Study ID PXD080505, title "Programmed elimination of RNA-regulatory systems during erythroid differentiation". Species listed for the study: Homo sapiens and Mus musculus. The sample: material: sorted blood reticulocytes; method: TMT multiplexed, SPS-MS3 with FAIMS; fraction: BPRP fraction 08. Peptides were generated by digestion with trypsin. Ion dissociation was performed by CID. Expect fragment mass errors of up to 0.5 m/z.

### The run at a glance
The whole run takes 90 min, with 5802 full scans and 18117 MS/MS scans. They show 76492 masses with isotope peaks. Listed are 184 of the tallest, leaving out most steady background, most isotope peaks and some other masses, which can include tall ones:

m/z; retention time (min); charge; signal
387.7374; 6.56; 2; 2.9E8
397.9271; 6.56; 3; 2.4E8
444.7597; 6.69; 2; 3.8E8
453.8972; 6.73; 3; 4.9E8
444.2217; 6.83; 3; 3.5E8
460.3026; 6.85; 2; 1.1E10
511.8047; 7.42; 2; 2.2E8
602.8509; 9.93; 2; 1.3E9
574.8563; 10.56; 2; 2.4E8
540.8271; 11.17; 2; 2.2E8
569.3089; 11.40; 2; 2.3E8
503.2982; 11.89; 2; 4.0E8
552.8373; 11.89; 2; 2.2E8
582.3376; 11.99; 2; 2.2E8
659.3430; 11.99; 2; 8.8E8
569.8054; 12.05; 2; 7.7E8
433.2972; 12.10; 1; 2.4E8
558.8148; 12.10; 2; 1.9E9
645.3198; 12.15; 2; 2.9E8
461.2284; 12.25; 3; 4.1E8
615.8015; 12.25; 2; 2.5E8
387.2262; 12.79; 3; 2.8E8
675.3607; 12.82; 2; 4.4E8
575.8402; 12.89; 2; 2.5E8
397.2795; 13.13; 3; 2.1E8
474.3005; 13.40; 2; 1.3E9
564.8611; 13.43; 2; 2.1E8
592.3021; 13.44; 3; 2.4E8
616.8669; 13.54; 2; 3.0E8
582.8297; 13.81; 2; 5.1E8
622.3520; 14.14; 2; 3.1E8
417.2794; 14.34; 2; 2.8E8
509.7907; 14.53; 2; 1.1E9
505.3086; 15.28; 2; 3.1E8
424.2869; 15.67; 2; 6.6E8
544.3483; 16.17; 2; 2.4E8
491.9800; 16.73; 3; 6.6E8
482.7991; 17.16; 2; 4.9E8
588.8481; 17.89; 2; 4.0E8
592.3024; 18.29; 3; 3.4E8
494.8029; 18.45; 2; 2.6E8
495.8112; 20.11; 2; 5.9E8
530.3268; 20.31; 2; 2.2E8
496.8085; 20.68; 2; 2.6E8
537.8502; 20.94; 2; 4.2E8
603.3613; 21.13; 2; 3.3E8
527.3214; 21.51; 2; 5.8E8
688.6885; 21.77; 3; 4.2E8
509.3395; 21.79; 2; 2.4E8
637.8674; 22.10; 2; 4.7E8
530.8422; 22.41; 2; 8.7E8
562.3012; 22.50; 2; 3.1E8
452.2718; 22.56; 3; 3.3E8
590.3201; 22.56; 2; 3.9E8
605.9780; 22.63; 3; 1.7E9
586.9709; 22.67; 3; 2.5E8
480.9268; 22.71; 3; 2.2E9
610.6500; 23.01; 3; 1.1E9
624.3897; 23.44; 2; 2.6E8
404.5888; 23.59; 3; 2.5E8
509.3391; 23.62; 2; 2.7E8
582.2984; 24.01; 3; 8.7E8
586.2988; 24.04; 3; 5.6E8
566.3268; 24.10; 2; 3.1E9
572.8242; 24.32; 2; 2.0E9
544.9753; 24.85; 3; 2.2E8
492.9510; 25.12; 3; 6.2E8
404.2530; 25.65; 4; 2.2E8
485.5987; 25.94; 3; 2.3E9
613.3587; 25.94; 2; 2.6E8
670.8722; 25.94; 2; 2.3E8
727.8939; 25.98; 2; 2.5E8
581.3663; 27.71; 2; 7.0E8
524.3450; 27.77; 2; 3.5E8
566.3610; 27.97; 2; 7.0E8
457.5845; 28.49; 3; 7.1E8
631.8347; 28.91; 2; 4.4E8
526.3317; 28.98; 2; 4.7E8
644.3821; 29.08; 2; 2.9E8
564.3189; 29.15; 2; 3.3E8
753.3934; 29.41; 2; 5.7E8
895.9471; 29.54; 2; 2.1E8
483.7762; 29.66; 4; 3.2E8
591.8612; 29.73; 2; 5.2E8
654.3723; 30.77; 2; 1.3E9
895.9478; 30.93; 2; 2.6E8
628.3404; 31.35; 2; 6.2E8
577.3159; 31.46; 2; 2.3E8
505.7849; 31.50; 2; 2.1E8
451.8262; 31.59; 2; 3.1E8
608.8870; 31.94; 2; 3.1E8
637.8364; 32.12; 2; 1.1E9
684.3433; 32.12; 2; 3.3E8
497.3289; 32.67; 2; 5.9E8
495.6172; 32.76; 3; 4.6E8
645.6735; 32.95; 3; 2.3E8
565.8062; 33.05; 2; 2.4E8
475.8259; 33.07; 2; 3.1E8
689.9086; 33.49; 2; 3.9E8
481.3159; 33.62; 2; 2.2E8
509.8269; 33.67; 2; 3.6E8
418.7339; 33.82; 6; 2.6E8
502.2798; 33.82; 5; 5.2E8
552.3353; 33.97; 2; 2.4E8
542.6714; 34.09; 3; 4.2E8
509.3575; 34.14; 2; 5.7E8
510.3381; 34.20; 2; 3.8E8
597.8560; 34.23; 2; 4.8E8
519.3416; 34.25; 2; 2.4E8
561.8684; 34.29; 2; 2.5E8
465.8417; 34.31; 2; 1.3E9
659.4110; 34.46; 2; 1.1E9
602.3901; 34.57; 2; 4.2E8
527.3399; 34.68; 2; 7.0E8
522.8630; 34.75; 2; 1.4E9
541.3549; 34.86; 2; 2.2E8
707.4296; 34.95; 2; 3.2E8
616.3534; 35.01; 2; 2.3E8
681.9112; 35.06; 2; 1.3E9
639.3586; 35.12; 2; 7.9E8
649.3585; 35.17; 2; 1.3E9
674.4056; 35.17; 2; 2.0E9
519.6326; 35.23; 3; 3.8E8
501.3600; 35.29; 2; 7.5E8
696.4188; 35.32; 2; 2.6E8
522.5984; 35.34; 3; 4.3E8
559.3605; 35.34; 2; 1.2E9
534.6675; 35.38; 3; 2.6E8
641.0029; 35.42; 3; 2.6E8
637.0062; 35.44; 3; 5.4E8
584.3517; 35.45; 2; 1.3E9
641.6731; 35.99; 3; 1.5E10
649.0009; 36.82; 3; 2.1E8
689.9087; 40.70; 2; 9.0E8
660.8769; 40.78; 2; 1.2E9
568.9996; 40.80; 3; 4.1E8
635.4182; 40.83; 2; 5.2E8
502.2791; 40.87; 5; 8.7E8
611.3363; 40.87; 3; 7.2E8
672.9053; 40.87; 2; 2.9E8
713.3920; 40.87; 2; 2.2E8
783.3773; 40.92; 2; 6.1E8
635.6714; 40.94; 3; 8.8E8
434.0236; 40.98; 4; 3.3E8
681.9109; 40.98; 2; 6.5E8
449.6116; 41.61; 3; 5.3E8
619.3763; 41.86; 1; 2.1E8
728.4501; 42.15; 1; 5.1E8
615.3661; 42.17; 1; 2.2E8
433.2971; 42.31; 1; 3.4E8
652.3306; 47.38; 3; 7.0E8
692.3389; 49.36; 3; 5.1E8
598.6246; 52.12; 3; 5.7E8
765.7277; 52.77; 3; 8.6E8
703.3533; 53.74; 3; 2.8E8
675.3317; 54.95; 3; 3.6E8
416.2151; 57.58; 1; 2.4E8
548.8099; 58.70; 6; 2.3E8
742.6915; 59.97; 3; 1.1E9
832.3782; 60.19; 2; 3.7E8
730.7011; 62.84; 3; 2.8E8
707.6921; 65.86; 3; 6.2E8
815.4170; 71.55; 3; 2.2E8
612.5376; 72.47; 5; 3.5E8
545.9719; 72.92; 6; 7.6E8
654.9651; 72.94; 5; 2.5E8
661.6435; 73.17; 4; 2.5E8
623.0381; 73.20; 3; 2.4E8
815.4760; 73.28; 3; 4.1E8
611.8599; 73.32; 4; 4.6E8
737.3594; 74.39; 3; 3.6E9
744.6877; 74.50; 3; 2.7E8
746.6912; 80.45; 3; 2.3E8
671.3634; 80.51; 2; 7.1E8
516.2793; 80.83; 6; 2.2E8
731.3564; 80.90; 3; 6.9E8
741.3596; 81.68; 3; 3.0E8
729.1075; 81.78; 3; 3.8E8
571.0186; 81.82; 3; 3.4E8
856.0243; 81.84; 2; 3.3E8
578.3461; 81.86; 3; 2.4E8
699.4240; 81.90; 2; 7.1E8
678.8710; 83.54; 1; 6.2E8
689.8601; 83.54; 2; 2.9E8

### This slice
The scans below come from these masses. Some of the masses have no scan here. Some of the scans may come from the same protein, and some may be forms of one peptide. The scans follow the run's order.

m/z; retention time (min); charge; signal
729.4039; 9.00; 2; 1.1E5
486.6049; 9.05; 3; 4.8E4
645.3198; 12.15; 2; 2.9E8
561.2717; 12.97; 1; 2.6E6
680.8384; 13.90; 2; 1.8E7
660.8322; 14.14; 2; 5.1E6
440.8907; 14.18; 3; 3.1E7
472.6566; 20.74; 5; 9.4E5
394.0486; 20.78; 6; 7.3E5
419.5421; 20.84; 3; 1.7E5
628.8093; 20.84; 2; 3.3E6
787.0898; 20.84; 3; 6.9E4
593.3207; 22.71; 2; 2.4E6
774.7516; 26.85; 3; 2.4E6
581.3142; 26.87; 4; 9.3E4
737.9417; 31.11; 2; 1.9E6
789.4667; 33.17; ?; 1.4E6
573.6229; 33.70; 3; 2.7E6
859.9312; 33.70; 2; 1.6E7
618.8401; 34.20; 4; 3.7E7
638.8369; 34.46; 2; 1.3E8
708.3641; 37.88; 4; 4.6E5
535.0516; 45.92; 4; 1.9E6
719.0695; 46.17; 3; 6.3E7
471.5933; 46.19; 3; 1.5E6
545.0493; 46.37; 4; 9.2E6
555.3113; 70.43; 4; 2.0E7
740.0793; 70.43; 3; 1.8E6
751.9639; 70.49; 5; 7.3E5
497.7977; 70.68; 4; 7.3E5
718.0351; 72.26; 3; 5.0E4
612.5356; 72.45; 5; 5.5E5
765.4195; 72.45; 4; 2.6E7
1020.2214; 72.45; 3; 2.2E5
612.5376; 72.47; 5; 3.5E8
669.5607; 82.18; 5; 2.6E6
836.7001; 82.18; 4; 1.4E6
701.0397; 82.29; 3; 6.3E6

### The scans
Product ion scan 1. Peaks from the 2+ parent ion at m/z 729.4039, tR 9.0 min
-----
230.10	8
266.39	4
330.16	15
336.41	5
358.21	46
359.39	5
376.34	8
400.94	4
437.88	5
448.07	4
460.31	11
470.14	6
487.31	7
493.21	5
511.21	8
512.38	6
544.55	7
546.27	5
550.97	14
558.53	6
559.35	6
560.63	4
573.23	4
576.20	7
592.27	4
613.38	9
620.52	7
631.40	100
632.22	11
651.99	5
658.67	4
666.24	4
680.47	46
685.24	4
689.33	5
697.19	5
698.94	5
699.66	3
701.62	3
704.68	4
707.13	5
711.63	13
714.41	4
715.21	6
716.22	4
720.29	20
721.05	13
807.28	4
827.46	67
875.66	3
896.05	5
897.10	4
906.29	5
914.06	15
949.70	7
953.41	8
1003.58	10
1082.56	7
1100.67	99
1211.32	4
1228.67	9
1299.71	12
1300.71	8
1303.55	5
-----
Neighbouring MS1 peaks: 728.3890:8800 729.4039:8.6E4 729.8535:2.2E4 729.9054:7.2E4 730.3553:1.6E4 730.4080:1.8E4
Marked peaks: 330.16 [a1]; 358.21 [b1]; 376.34 [y1]; 512.38 [b3]; 544.55 [y3]; 550.97 [y9++]; 613.38 [y4-H2O]; 631.40 [y4]; 632.22 [y4 13C]; 720.29 [p-H2O++]; 827.46 [b6]; 875.66 [y6]; 1003.58 [y8]; 1082.56 [b9]; 1100.67 [y9]
Best candidate: (tmt)-QPGAEDSPAK(tmt)
P(correct): 98%
Source protein: Sphingosine-1-phosphate phosphatase 1 (Sgpp1, Q9JI99)

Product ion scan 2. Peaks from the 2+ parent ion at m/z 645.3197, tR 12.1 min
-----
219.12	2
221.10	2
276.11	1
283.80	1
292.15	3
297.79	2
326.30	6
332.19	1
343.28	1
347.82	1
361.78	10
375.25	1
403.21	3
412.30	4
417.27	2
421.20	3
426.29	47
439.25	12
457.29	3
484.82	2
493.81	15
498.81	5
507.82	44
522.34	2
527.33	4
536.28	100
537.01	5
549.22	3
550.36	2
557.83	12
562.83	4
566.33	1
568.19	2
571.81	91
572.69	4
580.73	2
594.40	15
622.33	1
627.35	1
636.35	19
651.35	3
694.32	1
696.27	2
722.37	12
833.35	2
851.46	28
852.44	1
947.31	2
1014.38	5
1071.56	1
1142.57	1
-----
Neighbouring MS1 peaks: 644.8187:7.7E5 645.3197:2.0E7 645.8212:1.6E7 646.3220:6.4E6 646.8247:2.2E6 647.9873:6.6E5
Marked peaks: 219.12 [y2]; 276.11 [y3]; 326.30 [b5++]; 343.28 [b1]; 361.78 [b6++]; 421.20 [y4-H2O]; 426.29 [b7++]; 439.25 [b3-H2O or y4]; 457.29 [b3]; 507.82 [b8++]; 536.28 [b9++]; 571.81 [b10++]; 594.40 [b4]; 636.35 [p-H2O++]; 651.35 [b5]; 722.37 [b6]; 851.46 [b7]; 852.44 [b7 13C]; 947.31 [y10]; 1014.38 [b8]; 1071.56 [b9]; 1142.57 [b10]
Best candidate: (tmt)-IGGHGAEYGAE
P(correct): 99%
Source protein: Hemoglobin subunit alpha (Hba, P01942) (or a close relative)

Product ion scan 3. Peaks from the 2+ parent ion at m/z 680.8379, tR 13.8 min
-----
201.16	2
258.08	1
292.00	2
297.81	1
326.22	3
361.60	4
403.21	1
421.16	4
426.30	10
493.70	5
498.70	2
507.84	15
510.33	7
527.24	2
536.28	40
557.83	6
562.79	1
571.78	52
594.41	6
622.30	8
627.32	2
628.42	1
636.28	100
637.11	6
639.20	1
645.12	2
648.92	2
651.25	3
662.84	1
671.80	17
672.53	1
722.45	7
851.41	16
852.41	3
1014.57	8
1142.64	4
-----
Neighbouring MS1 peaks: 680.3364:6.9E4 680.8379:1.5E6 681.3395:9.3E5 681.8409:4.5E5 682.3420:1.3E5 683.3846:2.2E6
Compared with scan 2, this peptide measures about 71.04 Da heavier. The peaks in common include that scan's b6, b7, b7++, b8, b8++, b9++, b10 and b10++.
Marked peaks: 201.16 [y2-H2O]; 426.30 [b7++]; 507.84 [b8++]; 510.33 [y5]; 536.28 [b9++]; 571.78 [b10++]; 594.41 [b4]; 622.30 [y6-NH3]; 636.28 [b11++]; 671.80 [p-H2O++]; 722.45 [b6]; 851.41 [b7]; 852.41 [b7 13C]; 1014.57 [b8]; 1142.64 [b10]
Best candidate: (tmt)-IGGHGAEYGAEA
P(correct): 99%
Source protein: Hemoglobin subunit alpha (Hba, P01942) (or a close relative)

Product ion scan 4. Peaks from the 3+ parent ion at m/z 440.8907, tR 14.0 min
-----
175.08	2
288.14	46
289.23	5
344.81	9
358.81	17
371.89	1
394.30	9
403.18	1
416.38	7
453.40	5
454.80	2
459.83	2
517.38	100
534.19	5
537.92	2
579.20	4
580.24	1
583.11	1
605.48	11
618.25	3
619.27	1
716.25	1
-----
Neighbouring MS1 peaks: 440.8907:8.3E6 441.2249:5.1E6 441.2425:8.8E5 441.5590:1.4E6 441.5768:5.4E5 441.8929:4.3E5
Marked peaks: 175.08 [y1]; 288.14 [y2]; 358.81 [b4++]; 394.30 [b5++]; 403.18 [y3]; 453.40 [y7++]; 459.83 [b6++]; 517.38 [b7++]; 534.19 [y4]; 579.20 [b3]; 580.24 [b3 13C]
Best candidate: (tmt)-GEYHAMDIR
P(correct): 99%
Source protein: Rieske domain-containing protein (Rfesd, Q8K2P6)

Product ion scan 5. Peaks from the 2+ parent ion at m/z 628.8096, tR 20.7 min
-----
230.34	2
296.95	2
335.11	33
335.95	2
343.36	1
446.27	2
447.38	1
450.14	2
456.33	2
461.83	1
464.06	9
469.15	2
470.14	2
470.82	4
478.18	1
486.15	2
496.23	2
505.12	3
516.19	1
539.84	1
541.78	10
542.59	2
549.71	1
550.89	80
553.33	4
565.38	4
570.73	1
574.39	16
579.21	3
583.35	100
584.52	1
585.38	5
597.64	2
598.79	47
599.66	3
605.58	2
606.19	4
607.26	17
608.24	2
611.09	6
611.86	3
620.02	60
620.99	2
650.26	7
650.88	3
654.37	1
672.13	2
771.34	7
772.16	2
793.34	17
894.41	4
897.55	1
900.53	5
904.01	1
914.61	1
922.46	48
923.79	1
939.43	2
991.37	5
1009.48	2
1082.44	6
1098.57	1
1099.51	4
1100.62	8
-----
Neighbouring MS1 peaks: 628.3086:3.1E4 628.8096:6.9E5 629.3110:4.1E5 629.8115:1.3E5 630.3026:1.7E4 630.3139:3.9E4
Marked peaks: 335.11 [y2]; 464.06 [y3]; 579.21 [a3]; 607.26 [b3]; 608.24 [b3 13C]; 620.02 [p-H2O++]; 650.26 [y5]; 793.34 [b5]; 894.41 [a6]; 922.46 [b6]; 1082.44 [b7]
Best candidate: (tmt)-LLEGEEC(cam)R with a sodium ion in place of a proton (+21.982 Da) (unlocalised)
P(correct): 90%
Source protein: Keratin, type II cytoskeletal 2 epidermal (KRT2, P35908, Homo sapiens) (or a close relative), a common contaminant

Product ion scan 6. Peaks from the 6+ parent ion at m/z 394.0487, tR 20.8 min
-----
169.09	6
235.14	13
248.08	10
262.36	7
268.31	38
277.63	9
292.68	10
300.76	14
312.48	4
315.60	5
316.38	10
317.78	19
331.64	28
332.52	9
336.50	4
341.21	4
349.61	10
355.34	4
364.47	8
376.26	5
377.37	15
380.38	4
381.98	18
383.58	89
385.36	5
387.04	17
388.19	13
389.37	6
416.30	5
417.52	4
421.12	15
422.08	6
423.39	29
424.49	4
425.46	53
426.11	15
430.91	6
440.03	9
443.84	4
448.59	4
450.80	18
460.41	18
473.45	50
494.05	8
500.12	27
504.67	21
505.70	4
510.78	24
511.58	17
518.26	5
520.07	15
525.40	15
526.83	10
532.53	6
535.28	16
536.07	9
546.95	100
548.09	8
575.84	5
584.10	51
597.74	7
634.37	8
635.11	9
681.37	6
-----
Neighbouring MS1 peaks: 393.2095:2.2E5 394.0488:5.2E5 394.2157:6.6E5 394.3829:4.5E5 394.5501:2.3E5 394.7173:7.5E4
Marked peaks: 331.64 [b4++]; 376.26 [y1]; 473.45 [b7++]; 510.78 [y12+++]; 525.40 [b3]; 535.28 [y8++]; 546.95 [b8++]; 584.10 [y9++]
Best candidate: (tmt)-ASHHPADFTPAVHASLDK(tmt)
P(correct): 99%
Source protein: Hemoglobin subunit alpha (Hba, P01942) (or a close relative)

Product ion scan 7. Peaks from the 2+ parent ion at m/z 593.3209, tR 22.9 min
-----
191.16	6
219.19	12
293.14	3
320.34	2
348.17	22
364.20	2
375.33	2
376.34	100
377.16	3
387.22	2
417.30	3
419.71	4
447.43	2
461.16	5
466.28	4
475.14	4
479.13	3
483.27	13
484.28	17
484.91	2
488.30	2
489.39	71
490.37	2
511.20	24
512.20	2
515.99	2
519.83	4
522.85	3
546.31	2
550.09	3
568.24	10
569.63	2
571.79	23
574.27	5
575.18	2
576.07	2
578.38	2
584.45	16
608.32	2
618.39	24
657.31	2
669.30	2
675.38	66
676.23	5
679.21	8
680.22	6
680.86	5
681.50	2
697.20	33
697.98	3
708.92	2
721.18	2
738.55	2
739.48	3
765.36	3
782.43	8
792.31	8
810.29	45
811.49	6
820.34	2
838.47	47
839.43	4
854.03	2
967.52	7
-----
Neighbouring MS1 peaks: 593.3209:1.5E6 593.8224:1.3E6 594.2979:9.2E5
Marked peaks: 191.16 [a2]; 219.19 [b2]; 348.17 [b3]; 376.34 [y1]; 377.16 [y1 13C]; 419.71 [y5++]; 483.27 [a4]; 484.28 [y6++]; 489.39 [y2]; 490.37 [y2 13C]; 511.20 [b4]; 512.20 [b4 13C]; 519.83 [y7++]; 568.24 [b5]; 584.45 [p-H2O++]; 618.39 [y3]; 669.30 [a6]; 675.38 [y4]; 676.23 [y4 13C]; 679.21 [b6-H2O]; 697.20 [b6]; 782.43 [a7]; 792.31 [b7-H2O]; 810.29 [b7]; 811.49 [b7 13C]; 838.47 [y5]; 839.43 [y5 13C]; 967.52 [y6]
Best candidate: FAEYGEIK(tmt)
P(correct): 99%
Source protein: RNA-binding protein 8A (Rbm8a, Q9CWZ3)

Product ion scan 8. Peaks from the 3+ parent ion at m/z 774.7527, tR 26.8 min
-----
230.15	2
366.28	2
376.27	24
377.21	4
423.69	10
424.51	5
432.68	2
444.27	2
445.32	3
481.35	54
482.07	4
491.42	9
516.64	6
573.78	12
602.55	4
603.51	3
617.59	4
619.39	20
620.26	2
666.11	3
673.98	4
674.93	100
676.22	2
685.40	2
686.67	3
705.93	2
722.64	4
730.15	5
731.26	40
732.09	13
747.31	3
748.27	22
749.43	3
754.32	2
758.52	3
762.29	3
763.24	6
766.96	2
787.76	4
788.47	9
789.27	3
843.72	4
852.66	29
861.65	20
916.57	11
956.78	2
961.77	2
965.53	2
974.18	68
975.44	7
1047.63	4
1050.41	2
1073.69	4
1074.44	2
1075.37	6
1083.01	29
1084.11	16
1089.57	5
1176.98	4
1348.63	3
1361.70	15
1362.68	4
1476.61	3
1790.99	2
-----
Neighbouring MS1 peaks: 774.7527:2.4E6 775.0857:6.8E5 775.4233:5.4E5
Marked peaks: 366.28 [b3++]; 376.27 [y1]; 377.21 [y1 13C]; 423.69 [b4++]; 481.35 [b5++]; 491.42 [y2]; 573.78 [b7++]; 617.59 [b8++]; 619.39 [y3]; 620.26 [y3 13C]; 674.93 [b9++]; 731.26 [b10++ or b3]; 748.27 [y4]; 749.43 [y4 13C]; 852.66 [b12++]; 861.65 [y5]; 916.57 [b13++]; 974.18 [b14++]; 1089.57 [y7]; 1348.63 [b9]; 1361.70 [y10]; 1362.68 [y10 13C]; 1476.61 [y11]
Best candidate: (tmt)-SGK(tmt)DDANSDILEQDK(tmt)
P(correct): 99%
Source protein: Nuclear receptor coactivator 7 (Ncoa7, Q6DFV7)

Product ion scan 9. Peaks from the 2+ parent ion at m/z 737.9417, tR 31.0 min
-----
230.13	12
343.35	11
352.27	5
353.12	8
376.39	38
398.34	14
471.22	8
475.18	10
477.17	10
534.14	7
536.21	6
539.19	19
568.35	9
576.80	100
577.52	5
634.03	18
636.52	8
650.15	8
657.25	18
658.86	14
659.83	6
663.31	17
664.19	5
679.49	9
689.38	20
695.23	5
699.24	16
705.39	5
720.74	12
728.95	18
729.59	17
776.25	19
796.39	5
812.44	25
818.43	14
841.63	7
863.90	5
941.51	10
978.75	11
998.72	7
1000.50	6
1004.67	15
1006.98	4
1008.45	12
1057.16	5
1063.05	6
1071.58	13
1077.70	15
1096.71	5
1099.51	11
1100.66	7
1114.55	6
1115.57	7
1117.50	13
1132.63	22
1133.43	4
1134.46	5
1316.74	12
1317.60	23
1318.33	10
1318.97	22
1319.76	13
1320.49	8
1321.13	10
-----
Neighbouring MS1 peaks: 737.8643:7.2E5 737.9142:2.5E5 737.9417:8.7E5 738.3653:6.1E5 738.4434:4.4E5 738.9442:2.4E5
Marked peaks: -
Best candidate: not identified

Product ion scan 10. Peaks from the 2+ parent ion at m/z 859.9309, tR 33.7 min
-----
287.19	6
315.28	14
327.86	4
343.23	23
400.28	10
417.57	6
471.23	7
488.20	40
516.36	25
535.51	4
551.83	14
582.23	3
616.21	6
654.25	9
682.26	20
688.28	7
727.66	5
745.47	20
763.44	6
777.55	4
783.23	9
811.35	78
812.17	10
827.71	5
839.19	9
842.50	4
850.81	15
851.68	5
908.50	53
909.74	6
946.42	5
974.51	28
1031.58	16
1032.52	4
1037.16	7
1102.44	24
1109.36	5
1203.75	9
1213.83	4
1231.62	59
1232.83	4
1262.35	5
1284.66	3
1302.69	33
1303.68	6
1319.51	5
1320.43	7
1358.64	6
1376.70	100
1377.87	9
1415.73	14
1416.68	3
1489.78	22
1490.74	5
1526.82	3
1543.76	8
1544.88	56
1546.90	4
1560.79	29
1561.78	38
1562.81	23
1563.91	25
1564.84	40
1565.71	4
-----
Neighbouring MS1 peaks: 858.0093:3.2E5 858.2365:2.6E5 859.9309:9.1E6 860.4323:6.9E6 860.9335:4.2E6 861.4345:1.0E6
Marked peaks: 287.19 [y2-NH3]; 315.28 [a1]; 343.23 [b1]; 400.28 [b2]; 471.23 [y4-NH3]; 488.20 [y4]; 654.25 [a6]; 682.26 [b6]; 688.28 [y6]; 745.47 [y7]; 811.35 [b7]; 812.17 [b7 13C]; 850.81 [p-H2O++]; 908.50 [y8]; 946.42 [a8]; 974.51 [b8]; 1031.58 [b9]; 1032.52 [b9 13C]; 1102.44 [b10]; 1231.62 [b11]; 1284.66 [b12-H2O]; 1302.69 [b12]; 1303.68 [b12 13C]; 1319.51 [y13]; 1358.64 [y14-H2O]; 1376.70 [y14]; 1377.87 [y14 13C]; 1415.73 [b13]; 1416.68 [b13 13C]; 1526.82 [b14-H2O]; 1544.88 [b14]
Best candidate: (tmt)-IGGD(-h2o)GAEYGAEALER
P(correct): 85%
Source protein: a variant or close relative of Hemoglobin subunit alpha (Hba, P01942)

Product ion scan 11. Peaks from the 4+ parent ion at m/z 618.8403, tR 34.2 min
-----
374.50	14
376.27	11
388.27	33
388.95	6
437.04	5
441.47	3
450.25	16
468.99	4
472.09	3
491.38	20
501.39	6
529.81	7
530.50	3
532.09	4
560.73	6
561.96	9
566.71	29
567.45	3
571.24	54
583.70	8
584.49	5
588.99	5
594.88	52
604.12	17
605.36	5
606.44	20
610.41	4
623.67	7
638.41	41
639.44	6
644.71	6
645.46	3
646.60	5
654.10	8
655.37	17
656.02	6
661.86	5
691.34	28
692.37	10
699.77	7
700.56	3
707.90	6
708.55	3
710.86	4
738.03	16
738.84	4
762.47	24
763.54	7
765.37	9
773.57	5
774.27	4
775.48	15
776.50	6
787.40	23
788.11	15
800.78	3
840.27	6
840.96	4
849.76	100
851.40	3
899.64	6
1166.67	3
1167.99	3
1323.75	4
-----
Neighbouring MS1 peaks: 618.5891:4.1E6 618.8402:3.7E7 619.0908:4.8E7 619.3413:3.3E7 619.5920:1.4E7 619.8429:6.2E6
Relative to scan 6, this peptide measures about 113.08 Da heavier. The peaks in common include scan 6's y1 and y9++. Shifted by that mass, divided by the ion's charge: scan 6's b3 to 638.41 (b4 here), b4++ to 388.27 (b5++ here), b7++ to 529.81 (b8++ here).
Marked peaks: 376.27 [y1]; 388.27 [b5++]; 450.25 [y6++]; 491.38 [y2]; 501.39 [b3]; 529.81 [b8++]; 566.71 [y14+++]; 571.24 [b14+++]; 583.70 [y9++]; 610.41 [a4]; 638.41 [b4]; 639.44 [b4 13C]; 654.10 [b10++]; 691.34 [y4]; 692.37 [y4 13C]; 707.90 [y11++]; 738.03 [b12++]; 762.47 [y5]; 763.54 [y5 13C]; 765.37 [y12++]; 775.48 [b5]; 776.50 [b5 13C]; 787.40 [b13++]; 849.76 [y14++]; 899.64 [y6]; 1166.67 [y9]
Best candidate: (tmt)-LASHHPADFTPAVHASLDK(tmt)
P(correct): 99%
Source protein: Hemoglobin subunit alpha (Hba, P01942) (or a close relative)

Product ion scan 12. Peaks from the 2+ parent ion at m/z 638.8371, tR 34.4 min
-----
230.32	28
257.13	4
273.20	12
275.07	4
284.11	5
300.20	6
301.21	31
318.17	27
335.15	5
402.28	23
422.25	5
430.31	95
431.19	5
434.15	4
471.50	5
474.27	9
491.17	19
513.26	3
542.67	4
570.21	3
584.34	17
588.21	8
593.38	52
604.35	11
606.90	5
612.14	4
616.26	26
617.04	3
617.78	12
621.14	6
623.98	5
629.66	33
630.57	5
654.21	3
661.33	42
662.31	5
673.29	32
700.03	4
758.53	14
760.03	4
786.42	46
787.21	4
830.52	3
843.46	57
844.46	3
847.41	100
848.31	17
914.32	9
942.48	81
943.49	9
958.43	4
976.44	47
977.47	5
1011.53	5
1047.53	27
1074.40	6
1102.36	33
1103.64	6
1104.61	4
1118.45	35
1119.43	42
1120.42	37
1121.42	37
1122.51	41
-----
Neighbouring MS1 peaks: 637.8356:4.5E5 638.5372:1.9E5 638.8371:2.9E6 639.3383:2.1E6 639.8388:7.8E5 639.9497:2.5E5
Marked peaks: 273.20 [a1]; 301.21 [b1]; 318.17 [y2-NH3]; 335.15 [y2]; 402.28 [a2]; 430.31 [b2]; 431.19 [b2 13C]; 434.15 [y3]; 474.27 [y4-NH3]; 491.17 [y4]; 588.21 [a3]; 604.35 [y5]; 616.26 [b3]; 629.66 [p-H2O++]; 661.33 [y6]; 662.31 [y6 13C]; 673.29 [b4]; 786.42 [b5]; 843.46 [b6]; 844.46 [b6 13C]; 847.41 [y7]; 848.31 [y7 13C]; 942.48 [b7]; 943.49 [b7 13C]; 958.43 [y8-H2O]; 976.44 [y8]; 977.47 [y8 13C]
Best candidate: (tmt)-AEWGLGVC(cam)R
P(correct): 99%
Source protein: E3 ubiquitin-protein ligase TRIM58 (Trim58, Q5NCC9)

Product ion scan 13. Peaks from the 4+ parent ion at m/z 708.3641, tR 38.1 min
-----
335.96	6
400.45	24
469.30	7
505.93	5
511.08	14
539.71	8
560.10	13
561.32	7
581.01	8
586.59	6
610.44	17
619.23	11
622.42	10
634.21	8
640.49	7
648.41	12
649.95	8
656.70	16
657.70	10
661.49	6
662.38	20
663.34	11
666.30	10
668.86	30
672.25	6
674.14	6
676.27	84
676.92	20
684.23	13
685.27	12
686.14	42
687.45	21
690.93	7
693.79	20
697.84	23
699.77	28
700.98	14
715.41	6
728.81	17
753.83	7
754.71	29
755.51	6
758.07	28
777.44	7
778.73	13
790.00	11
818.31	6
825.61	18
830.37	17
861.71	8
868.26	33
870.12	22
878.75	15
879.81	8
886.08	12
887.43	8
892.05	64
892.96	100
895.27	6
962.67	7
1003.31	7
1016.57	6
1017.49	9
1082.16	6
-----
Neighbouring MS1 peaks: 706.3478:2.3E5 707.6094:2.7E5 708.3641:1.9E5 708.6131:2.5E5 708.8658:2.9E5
Marked peaks: 400.45 [b2]; 648.41 [y5]; 686.14 [y11++]; 754.71 [y12++]; 777.44 [y6]; 830.37 [y13++ or y21+++]; 878.75 [y14++]; 962.67 [b7]
Best candidate: (tmt)-LGC(cam)PGFTLPEHRPNPEEGGASK(tmt) plus a sodium ion in place of a proton (+21.982 Da), site not determined
P(correct): 90%
Source protein: Glutamate--cysteine ligase catalytic subunit (Gclc, P97494)

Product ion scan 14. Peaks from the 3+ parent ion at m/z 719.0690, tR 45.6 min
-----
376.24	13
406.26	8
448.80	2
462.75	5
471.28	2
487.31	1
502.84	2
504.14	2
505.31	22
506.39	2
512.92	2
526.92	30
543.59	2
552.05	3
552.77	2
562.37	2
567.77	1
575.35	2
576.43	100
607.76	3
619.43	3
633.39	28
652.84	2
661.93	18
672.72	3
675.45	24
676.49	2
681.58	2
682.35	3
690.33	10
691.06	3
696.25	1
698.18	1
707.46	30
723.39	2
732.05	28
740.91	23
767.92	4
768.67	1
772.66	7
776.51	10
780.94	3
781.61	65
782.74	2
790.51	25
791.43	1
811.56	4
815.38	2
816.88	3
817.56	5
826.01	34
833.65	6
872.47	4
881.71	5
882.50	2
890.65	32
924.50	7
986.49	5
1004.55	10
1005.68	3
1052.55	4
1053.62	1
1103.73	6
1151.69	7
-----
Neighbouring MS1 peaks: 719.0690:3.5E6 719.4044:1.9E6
Marked peaks: 376.24 [y1]; 406.26 [b5++]; 502.84 [y8++]; 505.31 [y2]; 506.39 [y2 13C]; 526.92 [b7++]; 576.43 [y3]; 633.39 [b9++]; 661.93 [b10++]; 675.45 [y4]; 676.49 [y4 13C]; 682.35 [b4]; 690.33 [b11++]; 732.05 [b12-H2O++]; 740.91 [b12++]; 776.51 [y5]; 781.61 [b13-H2O++]; 790.51 [b13++]; 811.56 [b5]; 826.01 [b14++]; 833.65 [y6]; 872.47 [y7-H2O]; 890.65 [y7 or b15++]; 924.50 [b6]; 1004.55 [y8]; 1005.68 [y8 13C]; 1052.55 [b7]; 1053.62 [b7 13C]; 1103.73 [y9]; 1151.69 [b8]
Best candidate: (tmt)-AHLMEIQVNGGTVAEK(tmt)
P(correct): 99%
Source protein: Large ribosomal subunit protein uL3 (Rpl3, P27659)

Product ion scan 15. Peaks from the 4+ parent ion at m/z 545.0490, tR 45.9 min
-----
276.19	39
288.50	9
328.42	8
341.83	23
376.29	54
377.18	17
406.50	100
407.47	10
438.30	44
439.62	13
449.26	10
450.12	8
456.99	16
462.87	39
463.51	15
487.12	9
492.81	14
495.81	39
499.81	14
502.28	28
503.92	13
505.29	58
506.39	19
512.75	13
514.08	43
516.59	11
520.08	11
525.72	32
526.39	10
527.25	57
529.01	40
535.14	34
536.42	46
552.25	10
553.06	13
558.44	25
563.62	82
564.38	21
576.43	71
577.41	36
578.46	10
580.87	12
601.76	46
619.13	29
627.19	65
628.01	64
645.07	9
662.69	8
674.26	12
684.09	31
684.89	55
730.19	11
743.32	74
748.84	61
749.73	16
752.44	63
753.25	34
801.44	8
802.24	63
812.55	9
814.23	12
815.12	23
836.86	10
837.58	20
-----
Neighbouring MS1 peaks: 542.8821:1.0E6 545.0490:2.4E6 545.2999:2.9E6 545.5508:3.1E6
Marked peaks: -
Best candidate: none found

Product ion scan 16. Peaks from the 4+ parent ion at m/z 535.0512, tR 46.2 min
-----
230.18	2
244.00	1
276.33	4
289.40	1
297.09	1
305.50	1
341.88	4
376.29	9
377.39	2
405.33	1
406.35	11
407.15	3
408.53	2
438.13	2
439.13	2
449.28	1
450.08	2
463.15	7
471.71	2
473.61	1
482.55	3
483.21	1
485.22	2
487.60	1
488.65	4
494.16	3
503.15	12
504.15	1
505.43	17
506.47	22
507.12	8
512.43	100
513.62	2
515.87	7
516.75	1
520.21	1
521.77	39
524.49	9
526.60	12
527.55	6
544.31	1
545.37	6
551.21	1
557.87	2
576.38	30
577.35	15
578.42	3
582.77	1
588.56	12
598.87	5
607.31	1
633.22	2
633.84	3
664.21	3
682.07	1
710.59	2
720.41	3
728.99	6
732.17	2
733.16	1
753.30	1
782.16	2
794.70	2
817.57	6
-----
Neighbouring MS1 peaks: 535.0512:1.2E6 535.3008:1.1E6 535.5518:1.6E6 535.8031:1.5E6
Against scan 14, this peptide measures about 18.01 Da lighter. Recurring here: that scan's b5++, y1, y2 and y3.
Marked peaks: 276.33 [b3++]; 341.88 [b4++]; 376.29 [y1]; 377.39 [y1 13C]; 406.35 [b5++]; 505.43 [y2]; 576.38 [y3]; 577.35 [y3 13C]
Best candidate: (tmt)-AHLMEIQVNGGT(-h2o)VAEK(tmt)
P(correct): 80%
Source protein: Large ribosomal subunit protein uL3 (Rpl3, P27659), if the peptide is right

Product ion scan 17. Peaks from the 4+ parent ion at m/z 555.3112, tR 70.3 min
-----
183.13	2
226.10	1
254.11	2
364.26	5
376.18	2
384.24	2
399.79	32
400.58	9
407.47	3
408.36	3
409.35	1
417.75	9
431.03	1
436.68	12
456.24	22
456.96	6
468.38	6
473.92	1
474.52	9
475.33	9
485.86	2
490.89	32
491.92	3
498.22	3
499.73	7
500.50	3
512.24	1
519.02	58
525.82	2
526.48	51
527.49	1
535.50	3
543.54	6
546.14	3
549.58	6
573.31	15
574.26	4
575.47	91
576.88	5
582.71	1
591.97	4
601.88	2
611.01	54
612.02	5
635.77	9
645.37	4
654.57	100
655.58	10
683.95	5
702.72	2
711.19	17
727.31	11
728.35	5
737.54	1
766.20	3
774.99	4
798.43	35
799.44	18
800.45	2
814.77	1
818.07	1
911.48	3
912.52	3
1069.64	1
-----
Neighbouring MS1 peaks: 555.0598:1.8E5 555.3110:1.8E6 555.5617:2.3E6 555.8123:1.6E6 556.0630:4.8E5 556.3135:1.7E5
Marked peaks: 376.18 [y1]; 399.79 [b6++]; 417.75 [y5++]; 436.68 [y10+++]; 456.24 [b7++]; 474.52 [y11+++]; 490.89 [b8-H2O++]; 499.73 [b8++]; 519.02 [y7++]; 526.48 [b9-H2O++]; 535.50 [b9++]; 573.31 [b3]; 574.26 [b3 13C]; 575.47 [y8++]; 591.97 [b10++]; 601.88 [y9-H2O++]; 611.01 [y9++]; 635.77 [b11++]; 645.37 [y10-H2O++]; 654.57 [y10++]; 683.95 [b12-H2O++]; 711.19 [y11++]; 727.31 [b5]; 728.35 [b5 13C]; 774.99 [y13++]; 798.43 [b6]; 799.44 [b6 13C]; 911.48 [b7]; 1069.64 [b9]
Best candidate: (tmt)-DDLPGALSALSDLHAHK(tmt)
P(correct): 99%
Source protein: Hemoglobin subunit alpha (Hba, P01942) (or a close relative)

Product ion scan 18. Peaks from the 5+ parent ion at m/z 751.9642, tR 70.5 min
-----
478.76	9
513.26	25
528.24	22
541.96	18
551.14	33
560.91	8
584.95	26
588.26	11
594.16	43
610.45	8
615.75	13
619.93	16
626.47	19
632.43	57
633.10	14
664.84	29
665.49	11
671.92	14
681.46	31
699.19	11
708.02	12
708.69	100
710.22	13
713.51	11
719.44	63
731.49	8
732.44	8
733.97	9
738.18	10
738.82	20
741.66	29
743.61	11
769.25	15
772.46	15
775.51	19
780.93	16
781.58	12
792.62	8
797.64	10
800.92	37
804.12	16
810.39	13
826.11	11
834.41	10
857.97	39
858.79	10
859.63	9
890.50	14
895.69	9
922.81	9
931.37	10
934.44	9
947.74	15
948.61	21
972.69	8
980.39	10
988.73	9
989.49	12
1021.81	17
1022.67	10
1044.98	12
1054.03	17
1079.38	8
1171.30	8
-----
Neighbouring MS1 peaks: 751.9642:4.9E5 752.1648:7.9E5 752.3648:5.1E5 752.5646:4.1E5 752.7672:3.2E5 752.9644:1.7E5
Marked peaks: 513.26 [y2]; 594.16 [b14+++]; 619.93 [b9++]; 632.43 [b15+++]; 681.46 [y3-H2O or b16+++]; 708.69 [y9++]; 719.44 [b17+++]; 800.92 [y11++]; 826.11 [b13++]; 834.41 [b5]; 857.97 [y12++]; 890.50 [b14++]; 1021.81 [b16++]; 1171.30 [b19++]
Best candidate: (tmt)-C(cam)YHSGGPLHLGEIEDFNGQSC(cam)IVC(cam)PWHK(tmt)
P(correct): 99%
Source protein: Rieske domain-containing protein (Rfesd, Q8K2P6)

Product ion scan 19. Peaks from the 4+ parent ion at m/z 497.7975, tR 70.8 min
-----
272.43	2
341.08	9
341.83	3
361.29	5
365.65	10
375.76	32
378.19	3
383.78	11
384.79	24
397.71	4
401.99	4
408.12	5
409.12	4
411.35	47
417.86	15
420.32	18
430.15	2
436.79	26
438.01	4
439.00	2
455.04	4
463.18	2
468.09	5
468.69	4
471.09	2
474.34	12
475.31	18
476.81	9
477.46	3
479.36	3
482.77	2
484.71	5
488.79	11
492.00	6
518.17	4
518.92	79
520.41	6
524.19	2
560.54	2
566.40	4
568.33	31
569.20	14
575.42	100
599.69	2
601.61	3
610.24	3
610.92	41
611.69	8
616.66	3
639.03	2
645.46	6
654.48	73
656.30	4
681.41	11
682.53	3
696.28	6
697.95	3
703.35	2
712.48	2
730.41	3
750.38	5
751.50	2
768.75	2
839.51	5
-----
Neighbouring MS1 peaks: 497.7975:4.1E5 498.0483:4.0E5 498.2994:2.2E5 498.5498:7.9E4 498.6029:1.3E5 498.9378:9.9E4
Against scan 17, this peptide measures about 230.05 Da lighter. Recurring here: that scan's y5++, y7++, y8++, y9++, y10++, y10+++ and y11+++. Shifted by that mass, divided by the ion's charge: scan 17's b6 to 568.33 (b4 here), b7 to 681.41 (b5 here), b8++ to 384.79 (b6++ here), b9 to 839.51 (b7 here), b9++ to 420.32 (b7++ here).
Marked peaks: 384.79 [b6++]; 411.35 [b7-H2O++]; 417.86 [y5++]; 420.32 [b7++]; 436.79 [y10+++]; 474.34 [y11+++]; 475.31 [y6++]; 476.81 [b8++]; 479.36 [b3-H2O]; 518.92 [y7++]; 568.33 [b4]; 569.20 [b4 13C]; 575.42 [y8++]; 610.92 [y9++]; 654.48 [y10++]; 681.41 [b5]; 682.53 [b5 13C]; 839.51 [b7]
Best candidate: (tmt)-LPGALSALSDLHAHK(tmt)
P(correct): 99%
Source protein: Hemoglobin subunit alpha (Hba, P01942) (or a close relative)

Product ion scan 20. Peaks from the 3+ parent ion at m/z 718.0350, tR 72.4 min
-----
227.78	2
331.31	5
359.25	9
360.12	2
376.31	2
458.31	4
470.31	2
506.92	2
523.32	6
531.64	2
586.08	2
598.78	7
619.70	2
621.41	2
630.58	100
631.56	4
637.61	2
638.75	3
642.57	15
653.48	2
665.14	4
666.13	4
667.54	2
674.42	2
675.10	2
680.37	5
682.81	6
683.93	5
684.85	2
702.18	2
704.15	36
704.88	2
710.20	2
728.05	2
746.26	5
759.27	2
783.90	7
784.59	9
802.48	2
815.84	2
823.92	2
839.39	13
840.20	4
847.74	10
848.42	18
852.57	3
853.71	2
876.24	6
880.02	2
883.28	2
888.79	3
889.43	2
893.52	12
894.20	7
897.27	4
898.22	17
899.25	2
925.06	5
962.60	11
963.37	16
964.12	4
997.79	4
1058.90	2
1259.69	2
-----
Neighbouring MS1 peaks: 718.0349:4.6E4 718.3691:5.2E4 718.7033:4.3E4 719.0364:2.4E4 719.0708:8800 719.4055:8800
Marked peaks: 331.31 [a3]; 359.25 [b3]; 360.12 [b3 13C]; 376.31 [y1]; 458.31 [b4]; 523.32 [y2]; 630.58 [y8++]; 642.57 [y13+++]; 704.15 [y9++]; 746.26 [b6]; 783.90 [y10++]; 839.39 [y11-NH3++ or y11-H2O++]; 848.42 [y11++]; 893.52 [b7]; 963.37 [y13++]; 1259.69 [y8]
Best candidate: NLMVQC(cam)FPPHYEIFK(tmt)
P(correct): 99%
Source protein: Exocyst complex component 3 (Exoc3, Q6KAR6)

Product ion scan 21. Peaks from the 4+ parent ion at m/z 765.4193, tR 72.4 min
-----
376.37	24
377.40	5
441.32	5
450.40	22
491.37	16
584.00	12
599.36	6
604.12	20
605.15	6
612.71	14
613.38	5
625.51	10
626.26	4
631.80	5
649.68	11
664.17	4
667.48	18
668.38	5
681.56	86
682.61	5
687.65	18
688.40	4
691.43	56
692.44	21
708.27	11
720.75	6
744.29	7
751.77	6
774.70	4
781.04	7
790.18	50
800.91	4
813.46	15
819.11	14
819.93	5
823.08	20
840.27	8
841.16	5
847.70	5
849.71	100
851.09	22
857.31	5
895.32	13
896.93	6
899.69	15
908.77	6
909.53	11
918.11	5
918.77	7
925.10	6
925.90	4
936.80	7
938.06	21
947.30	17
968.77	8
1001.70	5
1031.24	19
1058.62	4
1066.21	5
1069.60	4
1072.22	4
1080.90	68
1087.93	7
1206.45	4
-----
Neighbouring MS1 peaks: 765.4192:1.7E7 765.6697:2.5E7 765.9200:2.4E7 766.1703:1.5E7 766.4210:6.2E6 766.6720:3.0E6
Against scan 11, the neutral mass is about 586.32 Da heavier. Shared peaks include that scan's y1, y2, y4, y6, y6++, y9++ and y14++. Moved by the same mass, divided by the ion's charge: that scan's b5++ to 681.56 (b10++ here), b8++ to 823.08 (b13++ here), b10++ to 947.30 (b15++ here), b12++ to 1031.24 (b17++ here), b13++ to 1080.90 (b18++ here).
Marked peaks: 376.37 [y1]; 377.40 [y1 13C]; 450.40 [y6++]; 491.37 [y2]; 584.00 [y9++]; 612.71 [y15+++ or b9++]; 681.56 [b10++]; 691.43 [y4]; 692.44 [y4 13C]; 790.18 [b20+++]; 800.91 [y13++]; 819.11 [b21+++]; 823.08 [b13++]; 849.71 [y14++]; 895.32 [b23+++]; 899.69 [y6]; 918.11 [y15++]; 938.06 [b15-H2O++]; 947.30 [b15++]; 1031.24 [b17++]; 1080.90 [b18++]
Best candidate: (tmt)-C(cam)LLVTLASHHPADFTPAVHASLDK(tmt)
P(correct): 99%
Source protein: Hemoglobin subunit alpha (Hba, P01942) (or a close relative)

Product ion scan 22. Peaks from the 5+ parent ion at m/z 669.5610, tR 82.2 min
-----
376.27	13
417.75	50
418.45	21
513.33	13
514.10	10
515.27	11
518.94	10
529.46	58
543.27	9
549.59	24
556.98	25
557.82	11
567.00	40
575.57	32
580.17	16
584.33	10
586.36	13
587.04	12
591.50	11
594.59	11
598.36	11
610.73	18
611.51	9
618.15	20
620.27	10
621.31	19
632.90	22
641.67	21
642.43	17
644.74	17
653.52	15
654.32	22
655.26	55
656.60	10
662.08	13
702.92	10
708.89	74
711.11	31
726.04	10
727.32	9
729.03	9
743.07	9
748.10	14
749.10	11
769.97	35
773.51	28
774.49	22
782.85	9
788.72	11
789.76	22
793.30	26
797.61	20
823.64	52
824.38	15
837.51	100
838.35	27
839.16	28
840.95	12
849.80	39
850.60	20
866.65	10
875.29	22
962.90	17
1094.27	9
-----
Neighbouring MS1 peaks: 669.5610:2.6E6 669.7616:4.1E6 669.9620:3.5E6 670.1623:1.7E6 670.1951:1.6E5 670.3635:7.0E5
Relative to scan 17, the neutral mass is about 1125.55 Da heavier. The peaks in common include that scan's y1, y5++, y8++ and y11++.
Marked peaks: 376.27 [y1]; 417.75 [y5++]; 513.33 [y2]; 515.27 [b3]; 575.57 [y8++]; 584.33 [y3]; 586.36 [b4]; 708.89 [y18+++]; 711.11 [y11++]; 793.30 [b14++]; 823.64 [y14++]; 849.80 [b15++]
Best candidate: (tmt)-VADALANAAGHLDDLPGALSALSDLHAHK(tmt) with a sodium ion in place of a proton (+21.982 Da); the site is not settled
P(correct): 90%
Source protein: a variant or close relative of Hemoglobin subunit alpha (Hba, P01942)

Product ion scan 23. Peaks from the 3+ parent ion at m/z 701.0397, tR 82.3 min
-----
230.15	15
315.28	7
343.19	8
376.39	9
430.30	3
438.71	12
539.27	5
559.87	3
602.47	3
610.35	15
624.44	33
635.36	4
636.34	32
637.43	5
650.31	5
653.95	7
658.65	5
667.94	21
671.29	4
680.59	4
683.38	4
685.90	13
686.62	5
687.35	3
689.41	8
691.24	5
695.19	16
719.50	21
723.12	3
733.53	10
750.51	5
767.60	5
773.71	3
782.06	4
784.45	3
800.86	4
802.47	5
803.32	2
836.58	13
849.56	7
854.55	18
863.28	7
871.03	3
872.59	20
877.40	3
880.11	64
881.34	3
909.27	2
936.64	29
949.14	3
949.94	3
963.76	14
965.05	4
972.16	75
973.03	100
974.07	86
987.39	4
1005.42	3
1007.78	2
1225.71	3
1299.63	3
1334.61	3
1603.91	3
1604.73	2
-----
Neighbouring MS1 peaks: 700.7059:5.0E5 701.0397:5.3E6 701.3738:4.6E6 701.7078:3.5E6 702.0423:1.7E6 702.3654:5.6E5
Marked peaks: 315.28 [a1]; 343.19 [b1]; 376.39 [y1]; 430.30 [b2]; 539.27 [y2]; 602.47 [b4]; 624.44 [b9++]; 636.34 [y3]; 637.43 [y3 13C]; 650.31 [y8++]; 667.94 [b10++]; 689.41 [b5]; 695.19 [p-H2O+++]; 733.53 [b11++]; 767.60 [y4]; 782.06 [b12++]; 784.45 [b6-H2O]; 800.86 [y11++]; 802.47 [b6]; 803.32 [b6 13C]; 836.58 [y12++]; 854.55 [y5]; 871.03 [y13-H2O++]; 880.11 [y13++]; 1005.42 [y6]; 1299.63 [y8]; 1334.61 [b10]
Best candidate: (tmt)-ISATSIFFESMPYK(tmt) plus a sodium ion in place of a proton (+21.982 Da), site not determined
P(correct): 90%
Source protein: Serine hydroxymethyltransferase, mitochondrial (Shmt2, Q9CZN7) (or a close relative)

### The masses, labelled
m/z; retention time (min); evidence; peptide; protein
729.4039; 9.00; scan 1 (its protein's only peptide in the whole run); (tmt)-QPGAEDSPAK(tmt); Sgpp1 (rests on one peptide)
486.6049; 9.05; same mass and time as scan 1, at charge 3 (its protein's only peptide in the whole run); (tmt)-QPGAEDSPAK(tmt); Sgpp1 (rests on one peptide)
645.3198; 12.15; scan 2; (tmt)-IGGHGAEYGAE; Hba (or a close relative)
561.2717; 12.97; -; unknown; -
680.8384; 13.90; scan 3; (tmt)-IGGHGAEYGAEA; Hba (or a close relative)
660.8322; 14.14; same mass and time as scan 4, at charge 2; (tmt)-GEYHAMDIR; Rfesd
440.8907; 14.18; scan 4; (tmt)-GEYHAMDIR; Rfesd
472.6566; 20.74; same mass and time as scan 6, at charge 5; (tmt)-ASHHPADFTPAVHASLDK(tmt); Hba (or a close relative)
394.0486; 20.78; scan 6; (tmt)-ASHHPADFTPAVHASLDK(tmt); Hba (or a close relative)
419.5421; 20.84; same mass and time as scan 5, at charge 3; (tmt)-LLEGEEC(cam)R plus a sodium ion in place of a proton (+21.982 Da), site not determined; KRT2 of Homo sapiens (or a close relative), a contaminant
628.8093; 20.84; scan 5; (tmt)-LLEGEEC(cam)R with a sodium ion in place of a proton (+21.982 Da) (unlocalised); KRT2 of Homo sapiens (or a close relative), a contaminant
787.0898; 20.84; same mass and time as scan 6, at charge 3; (tmt)-ASHHPADFTPAVHASLDK(tmt); Hba (or a close relative)
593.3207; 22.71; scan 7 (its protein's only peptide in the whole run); FAEYGEIK(tmt); Rbm8a (rests on one peptide)
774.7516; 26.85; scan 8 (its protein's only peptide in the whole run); (tmt)-SGK(tmt)DDANSDILEQDK(tmt); Ncoa7 (rests on one peptide)
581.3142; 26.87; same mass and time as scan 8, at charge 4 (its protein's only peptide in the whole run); (tmt)-SGK(tmt)DDANSDILEQDK(tmt); Ncoa7 (rests on one peptide)
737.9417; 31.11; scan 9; unknown; -
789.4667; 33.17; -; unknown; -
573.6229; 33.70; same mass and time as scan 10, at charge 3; (tmt)-IGGD(-h2o)GAEYGAEALER; a variant or close relative of Hba
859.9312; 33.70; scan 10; (tmt)-IGGD(-h2o)GAEYGAEALER; a variant or close relative of Hba
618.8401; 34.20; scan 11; (tmt)-LASHHPADFTPAVHASLDK(tmt); Hba (or a close relative)
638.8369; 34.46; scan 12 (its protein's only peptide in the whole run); (tmt)-AEWGLGVC(cam)R; Trim58 (rests on one peptide)
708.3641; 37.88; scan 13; (tmt)-LGC(cam)PGFTLPEHRPNPEEGGASK(tmt) with a sodium ion in place of a proton (+21.982 Da) (unlocalised); Gclc
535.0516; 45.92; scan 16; (tmt)-AHLMEIQVNGGT(-h2o)VAEK(tmt) (uncertain); Rpl3, if the peptide is right
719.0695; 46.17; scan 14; (tmt)-AHLMEIQVNGGTVAEK(tmt); Rpl3
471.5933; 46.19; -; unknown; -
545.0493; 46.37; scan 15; unknown; -
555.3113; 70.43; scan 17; (tmt)-DDLPGALSALSDLHAHK(tmt); Hba (or a close relative)
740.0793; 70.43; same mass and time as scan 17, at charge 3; (tmt)-DDLPGALSALSDLHAHK(tmt); Hba (or a close relative)
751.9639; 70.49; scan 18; (tmt)-C(cam)YHSGGPLHLGEIEDFNGQSC(cam)IVC(cam)PWHK(tmt); Rfesd
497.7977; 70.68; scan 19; (tmt)-LPGALSALSDLHAHK(tmt); Hba (or a close relative)
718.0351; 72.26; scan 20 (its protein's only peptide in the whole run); NLMVQC(cam)FPPHYEIFK(tmt); Exoc3 (rests on one peptide)
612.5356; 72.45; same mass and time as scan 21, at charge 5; (tmt)-C(cam)LLVTLASHHPADFTPAVHASLDK(tmt); Hba (or a close relative)
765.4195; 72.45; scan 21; (tmt)-C(cam)LLVTLASHHPADFTPAVHASLDK(tmt); Hba (or a close relative)
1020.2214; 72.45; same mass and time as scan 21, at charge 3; (tmt)-C(cam)LLVTLASHHPADFTPAVHASLDK(tmt); Hba (or a close relative)
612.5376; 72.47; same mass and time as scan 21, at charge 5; (tmt)-C(cam)LLVTLASHHPADFTPAVHASLDK(tmt); Hba (or a close relative)
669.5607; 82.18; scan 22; (tmt)-VADALANAAGHLDDLPGALSALSDLHAHK(tmt), carrying a sodium ion in place of a proton (+21.982 Da) at an undetermined site; a variant or close relative of Hba
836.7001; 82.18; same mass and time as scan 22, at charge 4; (tmt)-VADALANAAGHLDDLPGALSALSDLHAHK(tmt), carrying a sodium ion in place of a proton (+21.982 Da) at an undetermined site; a variant or close relative of Hba
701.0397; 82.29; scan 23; (tmt)-ISATSIFFESMPYK(tmt) plus a sodium ion in place of a proton (+21.982 Da), site not determined; Shmt2 (or a close relative)

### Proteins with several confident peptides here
- Scans 2, 3, 6, 10, 11, 17, 19, 21 and 22: 9 peptides of Hemoglobin subunit alpha (Hba, P01942) or of its close relatives.
- Scans 4 and 18: 2 peptides of Rieske domain-containing protein (Rfesd, Q8K2P6). These scans cover residues 48-84 of its 157 residues.